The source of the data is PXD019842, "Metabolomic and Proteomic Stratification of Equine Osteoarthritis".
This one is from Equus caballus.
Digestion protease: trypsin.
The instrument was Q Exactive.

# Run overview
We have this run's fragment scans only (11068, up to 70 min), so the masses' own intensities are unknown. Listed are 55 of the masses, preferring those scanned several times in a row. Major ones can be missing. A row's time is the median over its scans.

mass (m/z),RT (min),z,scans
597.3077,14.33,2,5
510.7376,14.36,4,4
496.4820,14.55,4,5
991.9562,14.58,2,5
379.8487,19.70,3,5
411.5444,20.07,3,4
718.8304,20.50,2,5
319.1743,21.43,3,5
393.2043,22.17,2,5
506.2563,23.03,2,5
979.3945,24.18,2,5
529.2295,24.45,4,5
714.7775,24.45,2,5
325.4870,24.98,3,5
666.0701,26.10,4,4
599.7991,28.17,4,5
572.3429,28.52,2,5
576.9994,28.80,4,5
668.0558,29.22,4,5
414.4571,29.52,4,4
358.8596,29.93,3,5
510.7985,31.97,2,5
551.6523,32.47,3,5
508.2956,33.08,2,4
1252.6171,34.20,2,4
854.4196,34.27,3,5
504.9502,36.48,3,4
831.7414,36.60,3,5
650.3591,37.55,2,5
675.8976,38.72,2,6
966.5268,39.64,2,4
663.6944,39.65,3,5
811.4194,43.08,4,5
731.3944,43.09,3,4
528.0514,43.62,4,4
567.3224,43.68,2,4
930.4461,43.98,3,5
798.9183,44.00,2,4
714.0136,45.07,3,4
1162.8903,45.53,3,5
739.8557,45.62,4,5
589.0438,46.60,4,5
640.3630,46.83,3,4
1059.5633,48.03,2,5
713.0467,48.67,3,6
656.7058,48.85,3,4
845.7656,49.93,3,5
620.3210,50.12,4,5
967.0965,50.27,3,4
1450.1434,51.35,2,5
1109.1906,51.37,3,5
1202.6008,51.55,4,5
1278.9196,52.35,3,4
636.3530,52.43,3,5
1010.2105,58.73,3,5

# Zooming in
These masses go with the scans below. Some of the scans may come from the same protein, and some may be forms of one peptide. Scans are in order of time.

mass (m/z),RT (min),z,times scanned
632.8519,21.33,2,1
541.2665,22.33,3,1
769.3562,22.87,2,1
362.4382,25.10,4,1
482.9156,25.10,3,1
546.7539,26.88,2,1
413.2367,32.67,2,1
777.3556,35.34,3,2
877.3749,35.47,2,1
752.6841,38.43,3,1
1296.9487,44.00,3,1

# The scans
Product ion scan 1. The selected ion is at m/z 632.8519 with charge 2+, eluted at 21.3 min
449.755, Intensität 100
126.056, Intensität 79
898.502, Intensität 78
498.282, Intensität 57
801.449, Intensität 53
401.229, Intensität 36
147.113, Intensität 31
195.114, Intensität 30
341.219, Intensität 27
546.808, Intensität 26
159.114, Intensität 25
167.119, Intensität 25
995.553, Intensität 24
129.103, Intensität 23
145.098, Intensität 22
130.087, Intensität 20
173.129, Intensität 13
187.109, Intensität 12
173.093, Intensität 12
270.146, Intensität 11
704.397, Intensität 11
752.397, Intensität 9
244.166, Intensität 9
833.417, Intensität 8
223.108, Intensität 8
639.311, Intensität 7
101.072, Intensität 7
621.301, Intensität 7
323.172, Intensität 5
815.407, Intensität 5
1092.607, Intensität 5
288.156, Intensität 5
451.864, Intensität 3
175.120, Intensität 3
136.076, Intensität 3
Peak identities: y1 at 147.113; y7 at 704.397; y8 at 801.449; y8^2 at 401.229; y9 at 898.502; y9^2 at 449.755; y10 at 995.553; y10^2 at 498.282; y11 at 1092.607; y11^2 at 546.808; b2 at 173.093; b3 at 270.146; y1-H2O at 129.103; y1-NH3 at 130.087; a2 at 145.098; int PP-CO at 167.119; int PP at 195.114; int PPGA at 323.172; imm Q at 101.072
Putative peptide: TAPPPPGASQTIK (99%)

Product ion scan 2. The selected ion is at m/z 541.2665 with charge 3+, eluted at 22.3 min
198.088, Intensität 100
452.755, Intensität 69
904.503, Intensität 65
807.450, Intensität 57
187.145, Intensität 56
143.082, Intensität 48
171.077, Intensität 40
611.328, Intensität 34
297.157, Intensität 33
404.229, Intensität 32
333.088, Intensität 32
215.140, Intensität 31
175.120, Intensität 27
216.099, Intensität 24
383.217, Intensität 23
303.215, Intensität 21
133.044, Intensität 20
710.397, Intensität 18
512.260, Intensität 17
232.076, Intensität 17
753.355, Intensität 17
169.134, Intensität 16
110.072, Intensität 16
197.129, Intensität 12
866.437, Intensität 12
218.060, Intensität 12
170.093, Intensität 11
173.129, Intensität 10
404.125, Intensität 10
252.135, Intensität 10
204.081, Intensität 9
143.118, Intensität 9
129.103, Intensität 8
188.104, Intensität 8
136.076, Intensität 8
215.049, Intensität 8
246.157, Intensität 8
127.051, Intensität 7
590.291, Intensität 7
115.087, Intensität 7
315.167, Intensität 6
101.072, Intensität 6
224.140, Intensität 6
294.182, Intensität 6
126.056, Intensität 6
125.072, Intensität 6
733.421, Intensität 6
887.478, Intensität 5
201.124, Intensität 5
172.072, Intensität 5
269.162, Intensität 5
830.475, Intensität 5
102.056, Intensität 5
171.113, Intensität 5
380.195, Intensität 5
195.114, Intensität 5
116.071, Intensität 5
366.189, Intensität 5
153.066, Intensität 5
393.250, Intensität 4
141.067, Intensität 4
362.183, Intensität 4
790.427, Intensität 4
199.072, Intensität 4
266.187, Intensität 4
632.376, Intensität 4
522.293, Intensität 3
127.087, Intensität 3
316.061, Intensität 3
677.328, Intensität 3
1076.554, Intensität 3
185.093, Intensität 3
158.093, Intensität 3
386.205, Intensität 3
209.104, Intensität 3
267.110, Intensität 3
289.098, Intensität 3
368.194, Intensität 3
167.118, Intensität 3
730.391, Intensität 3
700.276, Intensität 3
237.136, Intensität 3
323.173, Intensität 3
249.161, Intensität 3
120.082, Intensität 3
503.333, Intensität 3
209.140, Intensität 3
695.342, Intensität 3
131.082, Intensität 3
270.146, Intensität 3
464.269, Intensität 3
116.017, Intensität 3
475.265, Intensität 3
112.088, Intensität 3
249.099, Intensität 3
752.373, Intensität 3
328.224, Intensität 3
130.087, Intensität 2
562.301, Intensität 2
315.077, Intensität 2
Peak identities: y1 at 175.120; y2 at 246.157; y3 at 383.217; y4 at 512.260; y5 at 611.328; y6 at 710.397; y7 at 807.450; y7^2 at 404.229; y8 at 904.503; y8^2 at 452.755; y10 at 1076.554; b2 at 216.099; b3 at 315.167; b4 at 386.205; y1-NH3 at 158.093; y3-NH3 at 366.189; y7-NH3 at 790.427; y8-NH3 at 887.478; y13-NH3^2 at 695.342; b2-H2O at 198.088; b3-H2O at 297.157; b4-H2O at 368.194; b7-H2O at 700.276; a2 at 188.104; int VA-CO at 143.118; int PP-CO at 167.118; int PV-CO at 169.134; int VA at 171.113; int TV-CO at 173.129; int PP at 195.114; int PV at 197.129; int TV at 201.124; int AC(+57.02)-CO at 204.081; int HA at 209.104; int C(+57.02)G at 218.060; int AC(+57.02) at 232.076; int EH-H2O at 249.099; int EH at 267.110; int AC(+57.02)G at 289.098; int PPV at 294.182; int C(+57.02)GD at 333.088; int PPVV at 393.250; int AC(+57.02)GD at 404.125; int PPVVE at 522.293; int PVVEH at 562.301; imm E at 102.056; imm H at 110.072; imm R-NH3 at 112.088; imm C(cam) at 133.044
Putative peptide: (+57.02)-GTVAC(+57.02)GDPPVVEHAR (75%)

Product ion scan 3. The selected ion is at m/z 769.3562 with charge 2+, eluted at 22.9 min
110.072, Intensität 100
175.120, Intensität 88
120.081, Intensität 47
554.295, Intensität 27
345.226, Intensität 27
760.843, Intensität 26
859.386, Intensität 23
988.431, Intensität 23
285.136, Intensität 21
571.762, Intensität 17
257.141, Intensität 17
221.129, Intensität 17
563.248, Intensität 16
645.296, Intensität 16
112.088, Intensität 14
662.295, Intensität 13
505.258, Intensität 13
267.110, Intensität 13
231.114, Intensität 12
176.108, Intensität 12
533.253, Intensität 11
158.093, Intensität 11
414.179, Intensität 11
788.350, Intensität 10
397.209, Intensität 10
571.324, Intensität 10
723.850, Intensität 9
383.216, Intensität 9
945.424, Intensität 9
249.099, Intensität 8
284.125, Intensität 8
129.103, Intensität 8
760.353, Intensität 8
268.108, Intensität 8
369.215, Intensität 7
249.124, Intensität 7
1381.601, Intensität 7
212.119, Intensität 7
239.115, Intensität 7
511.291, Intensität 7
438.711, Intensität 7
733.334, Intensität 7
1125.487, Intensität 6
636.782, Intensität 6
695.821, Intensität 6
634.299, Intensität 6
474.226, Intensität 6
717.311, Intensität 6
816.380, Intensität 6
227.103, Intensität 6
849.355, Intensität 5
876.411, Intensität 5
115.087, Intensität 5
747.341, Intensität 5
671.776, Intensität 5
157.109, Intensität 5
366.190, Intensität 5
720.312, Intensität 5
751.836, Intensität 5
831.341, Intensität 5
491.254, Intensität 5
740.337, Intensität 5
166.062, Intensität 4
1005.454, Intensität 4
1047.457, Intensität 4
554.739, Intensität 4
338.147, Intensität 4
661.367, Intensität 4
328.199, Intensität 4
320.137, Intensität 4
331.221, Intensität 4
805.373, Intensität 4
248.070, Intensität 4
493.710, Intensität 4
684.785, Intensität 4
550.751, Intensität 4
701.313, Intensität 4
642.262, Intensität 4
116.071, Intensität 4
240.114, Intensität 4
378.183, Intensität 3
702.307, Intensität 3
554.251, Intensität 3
Peak identities: y1 at 175.120; y2 at 331.221; y3 at 491.254; y6 at 805.373; y7 at 876.411; y7^2 at 438.711; y8 at 1005.454; y9^2 at 571.762; y10^2 at 645.296; y11^2 at 695.821; b2 at 249.124; b4 at 533.253; b5 at 662.295; b6 at 733.334; b9 at 1047.457; y1-H2O at 157.109; y1-NH3 at 158.093; y3-NH3 at 474.226; y5-NH3 at 717.311; y6-NH3 at 788.350; y7-NH3 at 859.386; y8-NH3 at 988.431; y9-NH3 at 1125.487; y9-NH3^2 at 563.248; y10-NH3^2 at 636.782; b2-H2O at 231.114; b3-H2O at 378.183; a2 at 221.129; a4 at 505.258; a5 at 634.299; p-H2O^2 at 760.353; p-NH3^2 at 760.843; int HE-CO at 239.115; int HE-H2O at 249.099; int FH-CO at 257.141; int HE at 267.110; int FH at 285.136; int HEA-H2O at 320.137; int HEA at 338.147; int FHE at 414.179; imm H at 110.072; imm R-NH3 at 112.088; imm F at 120.081
Putative peptide: FTFHEAANEC(+57.02)RR (99%)

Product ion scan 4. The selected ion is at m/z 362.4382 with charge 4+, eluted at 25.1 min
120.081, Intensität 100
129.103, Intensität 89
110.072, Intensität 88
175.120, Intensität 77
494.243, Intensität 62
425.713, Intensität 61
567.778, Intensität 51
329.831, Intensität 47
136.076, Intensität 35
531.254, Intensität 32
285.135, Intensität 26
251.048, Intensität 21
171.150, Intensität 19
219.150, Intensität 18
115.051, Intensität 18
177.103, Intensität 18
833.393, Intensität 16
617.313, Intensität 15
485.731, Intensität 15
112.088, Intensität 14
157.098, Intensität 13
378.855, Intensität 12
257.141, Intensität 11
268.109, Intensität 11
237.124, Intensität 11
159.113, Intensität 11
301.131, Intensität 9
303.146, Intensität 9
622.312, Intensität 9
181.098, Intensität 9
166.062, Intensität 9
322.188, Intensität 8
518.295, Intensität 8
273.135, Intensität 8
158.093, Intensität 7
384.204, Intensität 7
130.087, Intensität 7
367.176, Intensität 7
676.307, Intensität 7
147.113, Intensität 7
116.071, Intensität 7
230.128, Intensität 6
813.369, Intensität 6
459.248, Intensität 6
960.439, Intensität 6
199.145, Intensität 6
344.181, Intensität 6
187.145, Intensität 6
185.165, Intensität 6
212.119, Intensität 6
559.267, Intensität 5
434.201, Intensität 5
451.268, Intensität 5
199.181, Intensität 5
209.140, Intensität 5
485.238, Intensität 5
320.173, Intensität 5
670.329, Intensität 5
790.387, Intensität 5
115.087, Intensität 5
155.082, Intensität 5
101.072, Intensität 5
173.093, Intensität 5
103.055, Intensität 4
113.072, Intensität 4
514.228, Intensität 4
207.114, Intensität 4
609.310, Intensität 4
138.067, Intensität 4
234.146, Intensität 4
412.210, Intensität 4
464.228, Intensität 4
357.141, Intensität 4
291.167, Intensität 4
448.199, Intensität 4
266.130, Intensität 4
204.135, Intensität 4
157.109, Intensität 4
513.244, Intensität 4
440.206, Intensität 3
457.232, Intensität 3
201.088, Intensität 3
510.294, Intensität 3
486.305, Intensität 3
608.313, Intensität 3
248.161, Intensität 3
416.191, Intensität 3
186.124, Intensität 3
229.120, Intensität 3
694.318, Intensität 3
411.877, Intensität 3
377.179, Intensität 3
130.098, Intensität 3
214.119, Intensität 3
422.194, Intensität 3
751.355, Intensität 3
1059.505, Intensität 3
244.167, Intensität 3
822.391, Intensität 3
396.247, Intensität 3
Peak identities: y1 at 175.120; y3 at 377.179; y4 at 434.201; y5 at 531.254; y5^2 at 266.130; y6^2 at 344.181; y7^2 at 425.713; y8^2 at 494.243; y8^3 at 329.831; y9^2 at 567.778; y9^3 at 378.855; y10^2 at 617.313; y10^3 at 411.877; b2 at 115.051; b3 at 214.119; y1-H2O at 157.109; y1-NH3 at 158.093; y4-H2O at 416.191; y5-H2O at 513.244; y5-NH3 at 514.228; y6-NH3 at 670.329; y7-NH3 at 833.393; y8-H2O^2 at 485.238; y8-NH3^2 at 485.731; y9-NH3^2 at 559.267; a3 at 186.124; int GV-CO at 129.103; int PG at 155.082; int GV at 157.098; int VV-CO at 171.150; int VV at 199.145; int FH-CO at 257.141; int HY-CO at 273.135; int FH at 285.135; int HY at 301.131; int YR at 320.173; int PGSD at 357.141; int VFH at 384.204; int FHY at 448.199; int HYR at 457.232; imm H at 110.072; imm R-NH3 at 112.088; imm F at 120.081; imm Y at 136.076; y10^3 M+1 at 412.210
Putative peptide: GGVVFHYRPGSDR (99%)

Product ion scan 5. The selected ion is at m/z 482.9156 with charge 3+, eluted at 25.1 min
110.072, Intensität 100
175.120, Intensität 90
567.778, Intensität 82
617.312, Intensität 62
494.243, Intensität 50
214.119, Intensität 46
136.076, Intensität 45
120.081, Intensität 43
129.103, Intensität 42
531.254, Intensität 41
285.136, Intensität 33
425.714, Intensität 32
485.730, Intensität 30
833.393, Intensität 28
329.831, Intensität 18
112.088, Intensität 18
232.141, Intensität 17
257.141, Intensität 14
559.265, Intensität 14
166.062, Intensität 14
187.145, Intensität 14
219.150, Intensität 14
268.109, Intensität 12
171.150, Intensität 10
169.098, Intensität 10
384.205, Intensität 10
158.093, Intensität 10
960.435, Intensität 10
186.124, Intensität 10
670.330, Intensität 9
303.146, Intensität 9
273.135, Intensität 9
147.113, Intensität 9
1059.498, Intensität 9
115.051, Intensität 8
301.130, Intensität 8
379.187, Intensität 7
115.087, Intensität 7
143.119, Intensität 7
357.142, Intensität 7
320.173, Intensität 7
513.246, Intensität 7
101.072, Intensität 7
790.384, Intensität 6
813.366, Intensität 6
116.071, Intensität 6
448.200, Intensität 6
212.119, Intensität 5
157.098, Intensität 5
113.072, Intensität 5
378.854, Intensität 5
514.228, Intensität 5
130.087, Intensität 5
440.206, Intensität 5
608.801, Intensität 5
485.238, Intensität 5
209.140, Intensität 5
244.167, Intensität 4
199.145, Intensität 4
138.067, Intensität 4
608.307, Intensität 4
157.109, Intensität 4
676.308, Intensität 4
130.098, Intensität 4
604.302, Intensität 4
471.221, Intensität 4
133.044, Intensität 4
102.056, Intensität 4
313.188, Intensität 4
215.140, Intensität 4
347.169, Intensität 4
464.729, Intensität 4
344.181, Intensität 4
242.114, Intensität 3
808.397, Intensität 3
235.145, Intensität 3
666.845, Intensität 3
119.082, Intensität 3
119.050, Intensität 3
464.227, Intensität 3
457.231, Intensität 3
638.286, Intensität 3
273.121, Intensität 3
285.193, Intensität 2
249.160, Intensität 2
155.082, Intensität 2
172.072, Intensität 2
Same neutral mass as scan 4, at another charge and at about the same time. Recurring here: scan 4's b3, y1, y5, y6^2, y7^2, y8^2, y9^2 and y10^2.
Peak identities: y1 at 175.120; y5 at 531.254; y6^2 at 344.181; y7^2 at 425.714; y8^2 at 494.243; y9^2 at 567.778; y10^2 at 617.312; y11^2 at 666.845; b2 at 115.051; b3 at 214.119; b4 at 313.188; y1-H2O at 157.109; y1-NH3 at 158.093; y2-NH3 at 273.121; y5-H2O at 513.246; y5-NH3 at 514.228; y6-NH3 at 670.330; y7-NH3 at 833.393; y8-H2O^2 at 485.238; y8-NH3^2 at 485.730; y9-NH3^2 at 559.265; y10-H2O^2 at 608.307; y10-NH3^2 at 608.801; a3 at 186.124; a4 at 285.193; int GV-CO at 129.103; int PG at 155.082; int GV at 157.098; int VV-CO at 171.150; int VV at 199.145; int PGS at 242.114; int FH-CO at 257.141; int HY-CO at 273.135; int FH at 285.136; int HY at 301.130; int YR at 320.173; int PGSD at 357.142; int VFH at 384.205; int FHY at 448.200; int HYR at 457.231; int FHYR at 604.302; imm H at 110.072; imm R-NH3 at 112.088; imm F at 120.081; imm Y at 136.076
Putative peptide: GGVVFHYRPGSDR (99%)

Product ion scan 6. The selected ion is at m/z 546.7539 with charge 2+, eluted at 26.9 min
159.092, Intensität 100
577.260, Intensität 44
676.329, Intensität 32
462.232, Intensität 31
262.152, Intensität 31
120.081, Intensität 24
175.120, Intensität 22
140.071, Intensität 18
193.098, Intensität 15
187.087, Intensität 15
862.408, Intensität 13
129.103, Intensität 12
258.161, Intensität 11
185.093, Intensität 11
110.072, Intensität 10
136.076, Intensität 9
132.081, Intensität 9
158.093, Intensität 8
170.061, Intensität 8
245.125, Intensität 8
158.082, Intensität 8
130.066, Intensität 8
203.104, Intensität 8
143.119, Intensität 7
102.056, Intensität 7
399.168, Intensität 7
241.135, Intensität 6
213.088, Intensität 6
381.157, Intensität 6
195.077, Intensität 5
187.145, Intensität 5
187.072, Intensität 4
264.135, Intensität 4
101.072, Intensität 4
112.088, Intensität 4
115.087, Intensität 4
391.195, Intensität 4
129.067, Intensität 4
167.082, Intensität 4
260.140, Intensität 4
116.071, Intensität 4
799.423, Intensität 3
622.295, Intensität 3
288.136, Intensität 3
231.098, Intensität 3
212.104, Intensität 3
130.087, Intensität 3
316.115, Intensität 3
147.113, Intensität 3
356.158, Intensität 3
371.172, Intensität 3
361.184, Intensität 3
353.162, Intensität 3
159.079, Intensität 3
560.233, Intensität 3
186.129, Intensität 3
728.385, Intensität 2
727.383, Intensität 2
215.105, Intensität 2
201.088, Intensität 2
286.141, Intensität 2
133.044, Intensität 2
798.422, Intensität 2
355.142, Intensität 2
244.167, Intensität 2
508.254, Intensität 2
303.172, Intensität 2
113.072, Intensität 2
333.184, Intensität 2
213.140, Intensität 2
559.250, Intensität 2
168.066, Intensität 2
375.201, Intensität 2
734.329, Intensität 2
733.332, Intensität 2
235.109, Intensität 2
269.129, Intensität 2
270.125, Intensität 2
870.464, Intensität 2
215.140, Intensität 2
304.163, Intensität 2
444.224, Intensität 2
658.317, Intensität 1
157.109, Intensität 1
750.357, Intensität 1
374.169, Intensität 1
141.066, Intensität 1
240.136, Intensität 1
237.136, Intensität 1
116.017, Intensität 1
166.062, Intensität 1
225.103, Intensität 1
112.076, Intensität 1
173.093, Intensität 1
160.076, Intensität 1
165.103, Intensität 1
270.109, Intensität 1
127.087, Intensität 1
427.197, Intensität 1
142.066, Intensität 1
Peak identities: y1 at 175.120; y2 at 262.152; y3 at 391.195; y4 at 462.232; y5 at 577.260; y6 at 676.329; y7 at 862.408; b2 at 231.098; y1-H2O at 157.109; y1-NH3 at 158.093; y2-NH3 at 245.125; y3-NH3 at 374.169; y4-H2O at 444.224; y5-H2O at 559.250; y5-NH3 at 560.233; y6-H2O at 658.317; b2-H2O at 213.088; b3-H2O at 399.168; a1 at 102.056; a2 at 203.104; int DA-CO at 159.079; int AE-CO at 173.093; int DA at 187.072; int AE at 201.088; int VD at 215.105; int TW-CO at 260.140; int TW-H2O at 270.125; int VDA at 286.141; int TW at 288.136; int DAE at 316.115; imm R-NH3 at 112.088; imm W at 159.092
Putative peptide: ETWVDAESR (99%)

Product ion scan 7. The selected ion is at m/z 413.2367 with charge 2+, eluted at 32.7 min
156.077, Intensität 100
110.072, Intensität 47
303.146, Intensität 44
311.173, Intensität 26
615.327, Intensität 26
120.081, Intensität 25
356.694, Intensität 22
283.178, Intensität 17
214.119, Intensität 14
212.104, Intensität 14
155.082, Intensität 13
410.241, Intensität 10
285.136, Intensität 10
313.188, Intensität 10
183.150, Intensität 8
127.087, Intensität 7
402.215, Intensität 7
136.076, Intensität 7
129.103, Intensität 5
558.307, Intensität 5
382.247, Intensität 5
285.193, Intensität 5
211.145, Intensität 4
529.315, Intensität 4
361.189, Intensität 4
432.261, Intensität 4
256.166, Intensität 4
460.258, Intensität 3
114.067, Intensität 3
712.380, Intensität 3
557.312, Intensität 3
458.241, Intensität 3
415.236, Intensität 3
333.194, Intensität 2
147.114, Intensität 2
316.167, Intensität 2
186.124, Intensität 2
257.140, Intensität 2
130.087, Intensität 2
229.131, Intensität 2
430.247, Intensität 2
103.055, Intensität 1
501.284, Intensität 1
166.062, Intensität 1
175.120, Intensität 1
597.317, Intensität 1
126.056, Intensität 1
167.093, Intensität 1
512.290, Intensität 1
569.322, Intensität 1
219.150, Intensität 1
Peak identities: y1 at 156.077; y2 at 303.146; y3 at 402.215; y4 at 501.284; y5 at 558.307; y6 at 615.327; y7 at 712.380; y7^2 at 356.694; b2 at 211.145; y2-H2O at 285.136; a2 at 183.150; int PG-CO at 127.087; int PG at 155.082; int PGG at 212.104; int GGV at 214.119; int GVV at 256.166; int PGGV at 311.173; int GGVV at 313.188; int PGGVV at 410.241; int PGGVVF at 557.312; imm H at 110.072; imm F at 120.081
Putative peptide: LPGGVVFH (99%)

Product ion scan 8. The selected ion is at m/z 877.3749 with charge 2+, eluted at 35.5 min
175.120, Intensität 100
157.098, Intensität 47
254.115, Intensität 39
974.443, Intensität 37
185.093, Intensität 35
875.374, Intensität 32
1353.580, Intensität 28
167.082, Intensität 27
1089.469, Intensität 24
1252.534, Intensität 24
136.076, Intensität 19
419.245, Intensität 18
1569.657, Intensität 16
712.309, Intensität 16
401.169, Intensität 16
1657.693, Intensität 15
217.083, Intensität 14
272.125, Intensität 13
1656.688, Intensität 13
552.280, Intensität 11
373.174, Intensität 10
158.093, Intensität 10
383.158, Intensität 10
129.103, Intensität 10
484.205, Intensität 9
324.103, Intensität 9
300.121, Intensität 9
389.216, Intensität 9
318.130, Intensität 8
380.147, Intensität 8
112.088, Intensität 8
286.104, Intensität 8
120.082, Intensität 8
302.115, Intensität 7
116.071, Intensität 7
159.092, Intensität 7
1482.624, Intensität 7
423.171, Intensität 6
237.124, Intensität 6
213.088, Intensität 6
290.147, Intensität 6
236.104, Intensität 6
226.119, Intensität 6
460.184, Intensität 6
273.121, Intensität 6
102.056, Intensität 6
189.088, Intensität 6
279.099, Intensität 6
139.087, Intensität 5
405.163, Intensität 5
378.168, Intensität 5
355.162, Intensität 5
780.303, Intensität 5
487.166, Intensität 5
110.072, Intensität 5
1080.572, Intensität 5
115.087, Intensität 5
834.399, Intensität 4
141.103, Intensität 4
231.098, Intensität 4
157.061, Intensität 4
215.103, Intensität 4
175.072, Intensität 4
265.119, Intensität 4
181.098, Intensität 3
Peak identities: y1 at 175.120; y2 at 290.147; y3 at 389.216; y4 at 552.280; y5 at 712.309; y6 at 875.374; y7 at 974.443; y8 at 1089.469; y9 at 1252.534; y10 at 1353.580; y11 at 1482.624; y12 at 1569.657; y13 at 1656.688; b2 at 185.093; b3 at 272.125; b4 at 401.169; b7 at 780.303; y1-NH3 at 158.093; y2-NH3 at 273.121; b2-H2O at 167.082; b3-H2O at 254.115; b4-H2O at 383.158; b5-H2O at 484.205; a2 at 157.098; a4 at 373.174; int SS-H2O at 157.061; int SS at 175.072; int SE-CO at 189.088; int ET-H2O at 213.088; int DV at 215.103; int SE at 217.083; int ET at 231.098; int TY-CO at 237.124; int TY at 265.119; int YD at 279.099; int SET-H2O at 300.121; int SET at 318.130; int YC(+57.02) at 324.103; int YDV at 378.168; int TYD at 380.147; int SSET at 405.163; int VYC(+57.02) at 423.171; int YC(+57.02)Y at 487.166; imm E at 102.056; imm R-NH3 at 112.088; imm Y at 136.076; y13 M+1 at 1657.693
Putative peptide: PSSETYDVYC(+57.02)YVDR (99%)

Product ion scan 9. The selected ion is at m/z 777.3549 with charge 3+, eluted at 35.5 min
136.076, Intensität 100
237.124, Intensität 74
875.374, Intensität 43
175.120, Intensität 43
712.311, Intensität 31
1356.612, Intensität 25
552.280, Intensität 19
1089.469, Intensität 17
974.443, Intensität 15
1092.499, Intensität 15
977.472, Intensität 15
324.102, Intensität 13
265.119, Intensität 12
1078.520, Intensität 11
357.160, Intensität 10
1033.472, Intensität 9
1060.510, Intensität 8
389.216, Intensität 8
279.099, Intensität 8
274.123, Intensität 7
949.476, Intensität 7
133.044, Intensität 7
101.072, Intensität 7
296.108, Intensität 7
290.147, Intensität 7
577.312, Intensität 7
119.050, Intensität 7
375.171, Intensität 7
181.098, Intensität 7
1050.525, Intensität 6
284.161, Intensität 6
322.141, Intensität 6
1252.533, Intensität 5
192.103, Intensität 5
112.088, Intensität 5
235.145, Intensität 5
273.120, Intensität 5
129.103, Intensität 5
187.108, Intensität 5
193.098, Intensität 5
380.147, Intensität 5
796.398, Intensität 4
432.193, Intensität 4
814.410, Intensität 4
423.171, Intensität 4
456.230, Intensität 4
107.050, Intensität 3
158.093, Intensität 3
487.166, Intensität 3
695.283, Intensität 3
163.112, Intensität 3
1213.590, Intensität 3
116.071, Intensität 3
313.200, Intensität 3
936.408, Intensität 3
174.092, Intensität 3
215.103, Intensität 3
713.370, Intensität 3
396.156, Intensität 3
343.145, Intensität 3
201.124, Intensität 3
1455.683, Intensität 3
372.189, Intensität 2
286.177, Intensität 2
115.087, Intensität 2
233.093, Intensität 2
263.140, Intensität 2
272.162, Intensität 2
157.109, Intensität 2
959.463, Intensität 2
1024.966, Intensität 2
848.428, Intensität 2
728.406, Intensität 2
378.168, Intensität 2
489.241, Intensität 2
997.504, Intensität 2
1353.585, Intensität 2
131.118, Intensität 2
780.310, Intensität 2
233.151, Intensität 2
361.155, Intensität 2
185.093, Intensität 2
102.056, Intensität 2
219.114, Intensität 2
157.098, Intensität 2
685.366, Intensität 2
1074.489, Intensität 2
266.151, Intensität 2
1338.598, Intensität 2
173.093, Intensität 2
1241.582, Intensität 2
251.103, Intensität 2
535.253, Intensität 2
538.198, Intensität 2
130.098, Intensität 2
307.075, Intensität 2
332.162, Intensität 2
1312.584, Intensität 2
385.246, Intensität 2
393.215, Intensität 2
Relative to scan 8, this peptide measures about 576.31 Da heavier. Shared peaks include scan 8's y3, y4, y5, y6, y7, y8, y9 and y10. Shifted by that mass: that scan's b3 to 848.428 (b8 here), b4 to 977.472 (b9 here), b7 to 1356.612 (b12 here).
Peak identities: y1 at 175.120; y2 at 290.147; y3 at 389.216; y4 at 552.280; y5 at 712.311; y6 at 875.374; y7 at 974.443; y8 at 1089.469; y9 at 1252.533; y10 at 1353.585; y17^2 at 1033.472; b2 at 265.119; b3 at 322.141; b5 at 577.312; b8 at 848.428; b9 at 977.472; b9^2 at 489.241; b10 at 1078.520; b11 at 1241.582; b12 at 1356.612; b13 at 1455.683; y1-H2O at 157.109; y1-NH3 at 158.093; y2-NH3 at 273.120; y3-NH3 at 372.189; y4-NH3 at 535.253; y5-NH3 at 695.283; y17-NH3^2 at 1024.966; b9-H2O at 959.463; b10-H2O at 1060.510; b12-H2O at 1338.598; a2 at 237.124; a9 at 949.476; a10 at 1050.525; a11 at 1213.590; int GV-CO at 129.103; int GV at 157.098; int PS at 185.093; int DV-CO at 187.108; int DV at 215.103; int VY-CO at 235.145; int YD-CO at 251.103; int VY at 263.140; int YD at 279.099; int YC(+57.02)-CO at 296.108; int GVR at 313.200; int YC(+57.02) at 324.102; int YDV at 378.168; int TYD at 380.147; int VYC(+57.02) at 423.171; int YC(+57.02)Y at 487.166; int DVYC(+57.02) at 538.198; imm E at 102.056; imm R-NH3 at 112.088; imm C(cam) at 133.044; imm Y at 136.076
Putative peptide: TYGVRPSSETYDVYC(+57.02)YVDR (99%)

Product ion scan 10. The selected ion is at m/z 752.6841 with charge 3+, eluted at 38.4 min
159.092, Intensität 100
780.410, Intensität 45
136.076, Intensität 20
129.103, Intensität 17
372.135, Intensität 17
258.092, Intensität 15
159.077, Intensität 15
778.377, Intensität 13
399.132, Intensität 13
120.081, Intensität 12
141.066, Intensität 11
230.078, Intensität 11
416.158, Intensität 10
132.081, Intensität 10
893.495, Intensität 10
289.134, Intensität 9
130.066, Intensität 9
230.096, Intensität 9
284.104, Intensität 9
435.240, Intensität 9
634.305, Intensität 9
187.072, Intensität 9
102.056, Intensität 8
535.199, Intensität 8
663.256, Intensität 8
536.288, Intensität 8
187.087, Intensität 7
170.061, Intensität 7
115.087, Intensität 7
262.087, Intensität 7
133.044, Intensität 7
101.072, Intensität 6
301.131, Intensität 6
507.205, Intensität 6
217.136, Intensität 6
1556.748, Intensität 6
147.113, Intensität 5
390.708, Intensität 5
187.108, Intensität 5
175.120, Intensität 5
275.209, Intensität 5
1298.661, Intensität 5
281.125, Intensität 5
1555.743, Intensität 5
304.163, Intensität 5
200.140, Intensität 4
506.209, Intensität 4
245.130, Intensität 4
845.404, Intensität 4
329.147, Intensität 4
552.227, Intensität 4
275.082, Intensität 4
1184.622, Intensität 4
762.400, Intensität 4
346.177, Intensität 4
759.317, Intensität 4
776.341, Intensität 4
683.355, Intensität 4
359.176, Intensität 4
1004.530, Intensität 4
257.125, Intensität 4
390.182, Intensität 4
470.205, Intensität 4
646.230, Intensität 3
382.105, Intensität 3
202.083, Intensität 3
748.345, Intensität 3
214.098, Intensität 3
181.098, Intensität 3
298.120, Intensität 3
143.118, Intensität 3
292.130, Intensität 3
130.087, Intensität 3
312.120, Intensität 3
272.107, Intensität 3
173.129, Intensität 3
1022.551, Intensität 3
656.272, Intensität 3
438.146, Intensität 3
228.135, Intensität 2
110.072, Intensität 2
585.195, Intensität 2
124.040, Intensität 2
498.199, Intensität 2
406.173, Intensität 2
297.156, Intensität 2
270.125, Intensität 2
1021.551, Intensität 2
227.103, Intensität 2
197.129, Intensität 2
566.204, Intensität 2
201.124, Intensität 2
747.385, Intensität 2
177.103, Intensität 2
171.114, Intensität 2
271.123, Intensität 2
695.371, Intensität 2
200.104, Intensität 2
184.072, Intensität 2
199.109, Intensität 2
Peak identities: y1 at 147.113; y2 at 275.209; y3 at 435.240; y4 at 536.288; y5 at 683.355; y6 at 780.410; y6^2 at 390.708; y7 at 893.495; y8 at 1021.551; y9 at 1184.622; y10 at 1298.661; y12 at 1555.743; y12^2 at 778.377; b2 at 187.072; y1-H2O at 129.103; y1-NH3 at 130.087; y6-H2O at 762.400; y8-NH3 at 1004.530; b5-NH3 at 585.195; a2 at 159.077; int VP at 197.129; int ND-CO at 202.083; int PF-CO at 217.136; int ND at 230.078; int PC(+57.02)-CO at 230.096; int PF at 245.130; int PC(+57.02) at 258.092; int TC(+57.02) at 262.087; int C(+57.02)N at 275.082; int C(+57.02)K at 289.134; int YQ at 292.130; int WN at 301.131; int NDV at 329.147; int PFT at 346.177; int PC(+57.02)N at 372.135; int TC(+57.02)K at 390.182; int NYQ at 406.173; int WND at 416.158; int C(+57.02)NY at 438.146; int PFTC(+57.02) at 506.209; int PC(+57.02)NY at 535.199; int C(+57.02)NYQ at 566.204; int PFTC(+57.02)K at 634.305; int PC(+57.02)NYQ at 663.256; int PC(+57.02)NYQL at 776.341; imm Q at 101.072; imm E at 102.056; imm F at 120.081; imm C(cam) at 133.044; imm Y at 136.076; imm W at 159.092; y8 M+1 at 1022.551; y12 M+1 at 1556.748
Putative peptide: GEWNDVPC(+57.02)NYQLPFTC(+57.02)KK (99%)

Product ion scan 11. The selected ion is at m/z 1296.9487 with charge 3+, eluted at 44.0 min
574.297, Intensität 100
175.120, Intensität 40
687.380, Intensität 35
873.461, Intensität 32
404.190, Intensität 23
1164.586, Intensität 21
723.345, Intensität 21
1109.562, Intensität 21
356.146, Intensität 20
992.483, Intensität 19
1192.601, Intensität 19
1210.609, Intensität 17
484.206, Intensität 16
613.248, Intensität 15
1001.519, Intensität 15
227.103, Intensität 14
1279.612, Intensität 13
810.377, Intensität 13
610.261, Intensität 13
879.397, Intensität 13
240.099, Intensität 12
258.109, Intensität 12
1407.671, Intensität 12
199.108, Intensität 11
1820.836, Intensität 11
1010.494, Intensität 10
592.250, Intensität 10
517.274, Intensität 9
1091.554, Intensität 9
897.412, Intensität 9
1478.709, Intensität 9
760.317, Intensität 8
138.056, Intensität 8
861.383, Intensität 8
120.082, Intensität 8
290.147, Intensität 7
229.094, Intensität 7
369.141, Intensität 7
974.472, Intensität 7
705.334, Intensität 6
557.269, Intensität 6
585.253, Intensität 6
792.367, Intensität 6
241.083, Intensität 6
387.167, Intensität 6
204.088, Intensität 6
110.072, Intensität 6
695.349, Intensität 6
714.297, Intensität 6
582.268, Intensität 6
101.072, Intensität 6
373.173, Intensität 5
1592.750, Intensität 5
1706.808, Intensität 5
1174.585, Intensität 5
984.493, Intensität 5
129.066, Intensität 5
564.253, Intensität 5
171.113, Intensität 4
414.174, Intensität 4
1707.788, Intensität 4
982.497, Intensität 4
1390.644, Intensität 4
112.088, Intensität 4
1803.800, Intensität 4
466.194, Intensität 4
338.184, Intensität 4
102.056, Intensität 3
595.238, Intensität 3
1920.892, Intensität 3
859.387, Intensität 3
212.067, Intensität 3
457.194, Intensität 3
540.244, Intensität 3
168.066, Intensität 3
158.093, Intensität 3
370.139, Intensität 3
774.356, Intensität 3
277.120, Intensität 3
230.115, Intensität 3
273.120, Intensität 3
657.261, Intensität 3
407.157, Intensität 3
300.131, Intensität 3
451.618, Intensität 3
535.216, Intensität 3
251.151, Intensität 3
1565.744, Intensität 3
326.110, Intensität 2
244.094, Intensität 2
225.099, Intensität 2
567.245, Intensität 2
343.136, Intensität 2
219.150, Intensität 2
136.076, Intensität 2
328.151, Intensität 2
Peak identities: y1 at 175.120; y2 at 290.147; y3 at 404.190; y4 at 517.274; y5 at 574.297; y6 at 687.380; y7 at 873.461; y8 at 1001.519; y9 at 1164.586; y10 at 1279.612; y11 at 1407.671; y12 at 1478.709; y13 at 1592.750; y14 at 1706.808; y15 at 1820.836; y23^2 at 1390.644; b2 at 258.109; b5 at 610.261; b6 at 723.345; b7 at 810.377; b8 at 897.412; b9 at 1010.494; b10 at 1109.562; b11 at 1210.609; b14 at 1565.744; y1-NH3 at 158.093; y2-NH3 at 273.120; y3-NH3 at 387.167; y5-NH3 at 557.269; y8-NH3 at 984.493; y15-NH3 at 1803.800; b2-H2O at 240.099; b2-NH3 at 241.083; b3-NH3 at 369.141; b5-H2O at 592.250; b6-H2O at 705.334; b7-H2O at 792.367; b8-H2O at 879.397; b9-H2O at 992.483; b10-H2O at 1091.554; b11-H2O at 1192.601; a1 at 102.056; a2 at 230.115; a5 at 582.268; a6 at 695.349; a9 at 982.497; int IG at 171.113; int TP at 199.108; int SH at 225.099; int PE at 227.103; int NN at 229.094; int QD at 244.094; int HL at 251.151; int EF at 277.120; int NNA at 300.131; int TPE at 328.151; int SHL at 338.184; int NNN at 343.136; int PEE at 356.146; int QDY at 407.157; int NNNA at 414.174; int TPEE at 457.194; int PEEQ at 484.206; int QDYQ at 535.216; int PEEQE at 613.248; int PEEQEF at 760.317; imm Q at 101.072; imm H at 110.072; imm R-NH3 at 112.088; imm F at 120.082; imm Y at 136.076
Putative peptide: EQQSHLSSIVTPEEQEFVNNNAQDYQWIGLNDR (99%)

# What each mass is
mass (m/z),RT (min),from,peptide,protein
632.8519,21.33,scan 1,TAPPPPGASQTIK,Uncharacterized protein (A0A9L0SX36)
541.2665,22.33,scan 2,(+57.02)-GTVAC(+57.02)GDPPVVEHAR (uncertain),"ACAN, if the peptide is right"
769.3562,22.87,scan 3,FTFHEAANEC(+57.02)RR,ACAN
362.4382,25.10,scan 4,GGVVFHYRPGSDR,ACAN
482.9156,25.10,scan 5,GGVVFHYRPGSDR,ACAN
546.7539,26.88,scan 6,ETWVDAESR,ACAN
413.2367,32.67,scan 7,LPGGVVFH,ACAN
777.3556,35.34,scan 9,TYGVRPSSETYDVYC(+57.02)YVDR,ACAN
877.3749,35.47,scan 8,PSSETYDVYC(+57.02)YVDR,ACAN
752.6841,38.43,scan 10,GEWNDVPC(+57.02)NYQLPFTC(+57.02)KK,ACAN
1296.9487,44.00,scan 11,EQQSHLSSIVTPEEQEFVNNNAQDYQWIGLNDR,ACAN

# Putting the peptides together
- Scans 3, 4, 5, 6, 7, 8, 9, 10 and 11: 8 peptides of Aggrecan core protein (ACAN, F7C3C6). These scans cover residues 264-275, 480-494, 563-581, 2474-2482, 2485-2517 and 2560-2577 of its 2665 residues. Scan 2 may belong here too.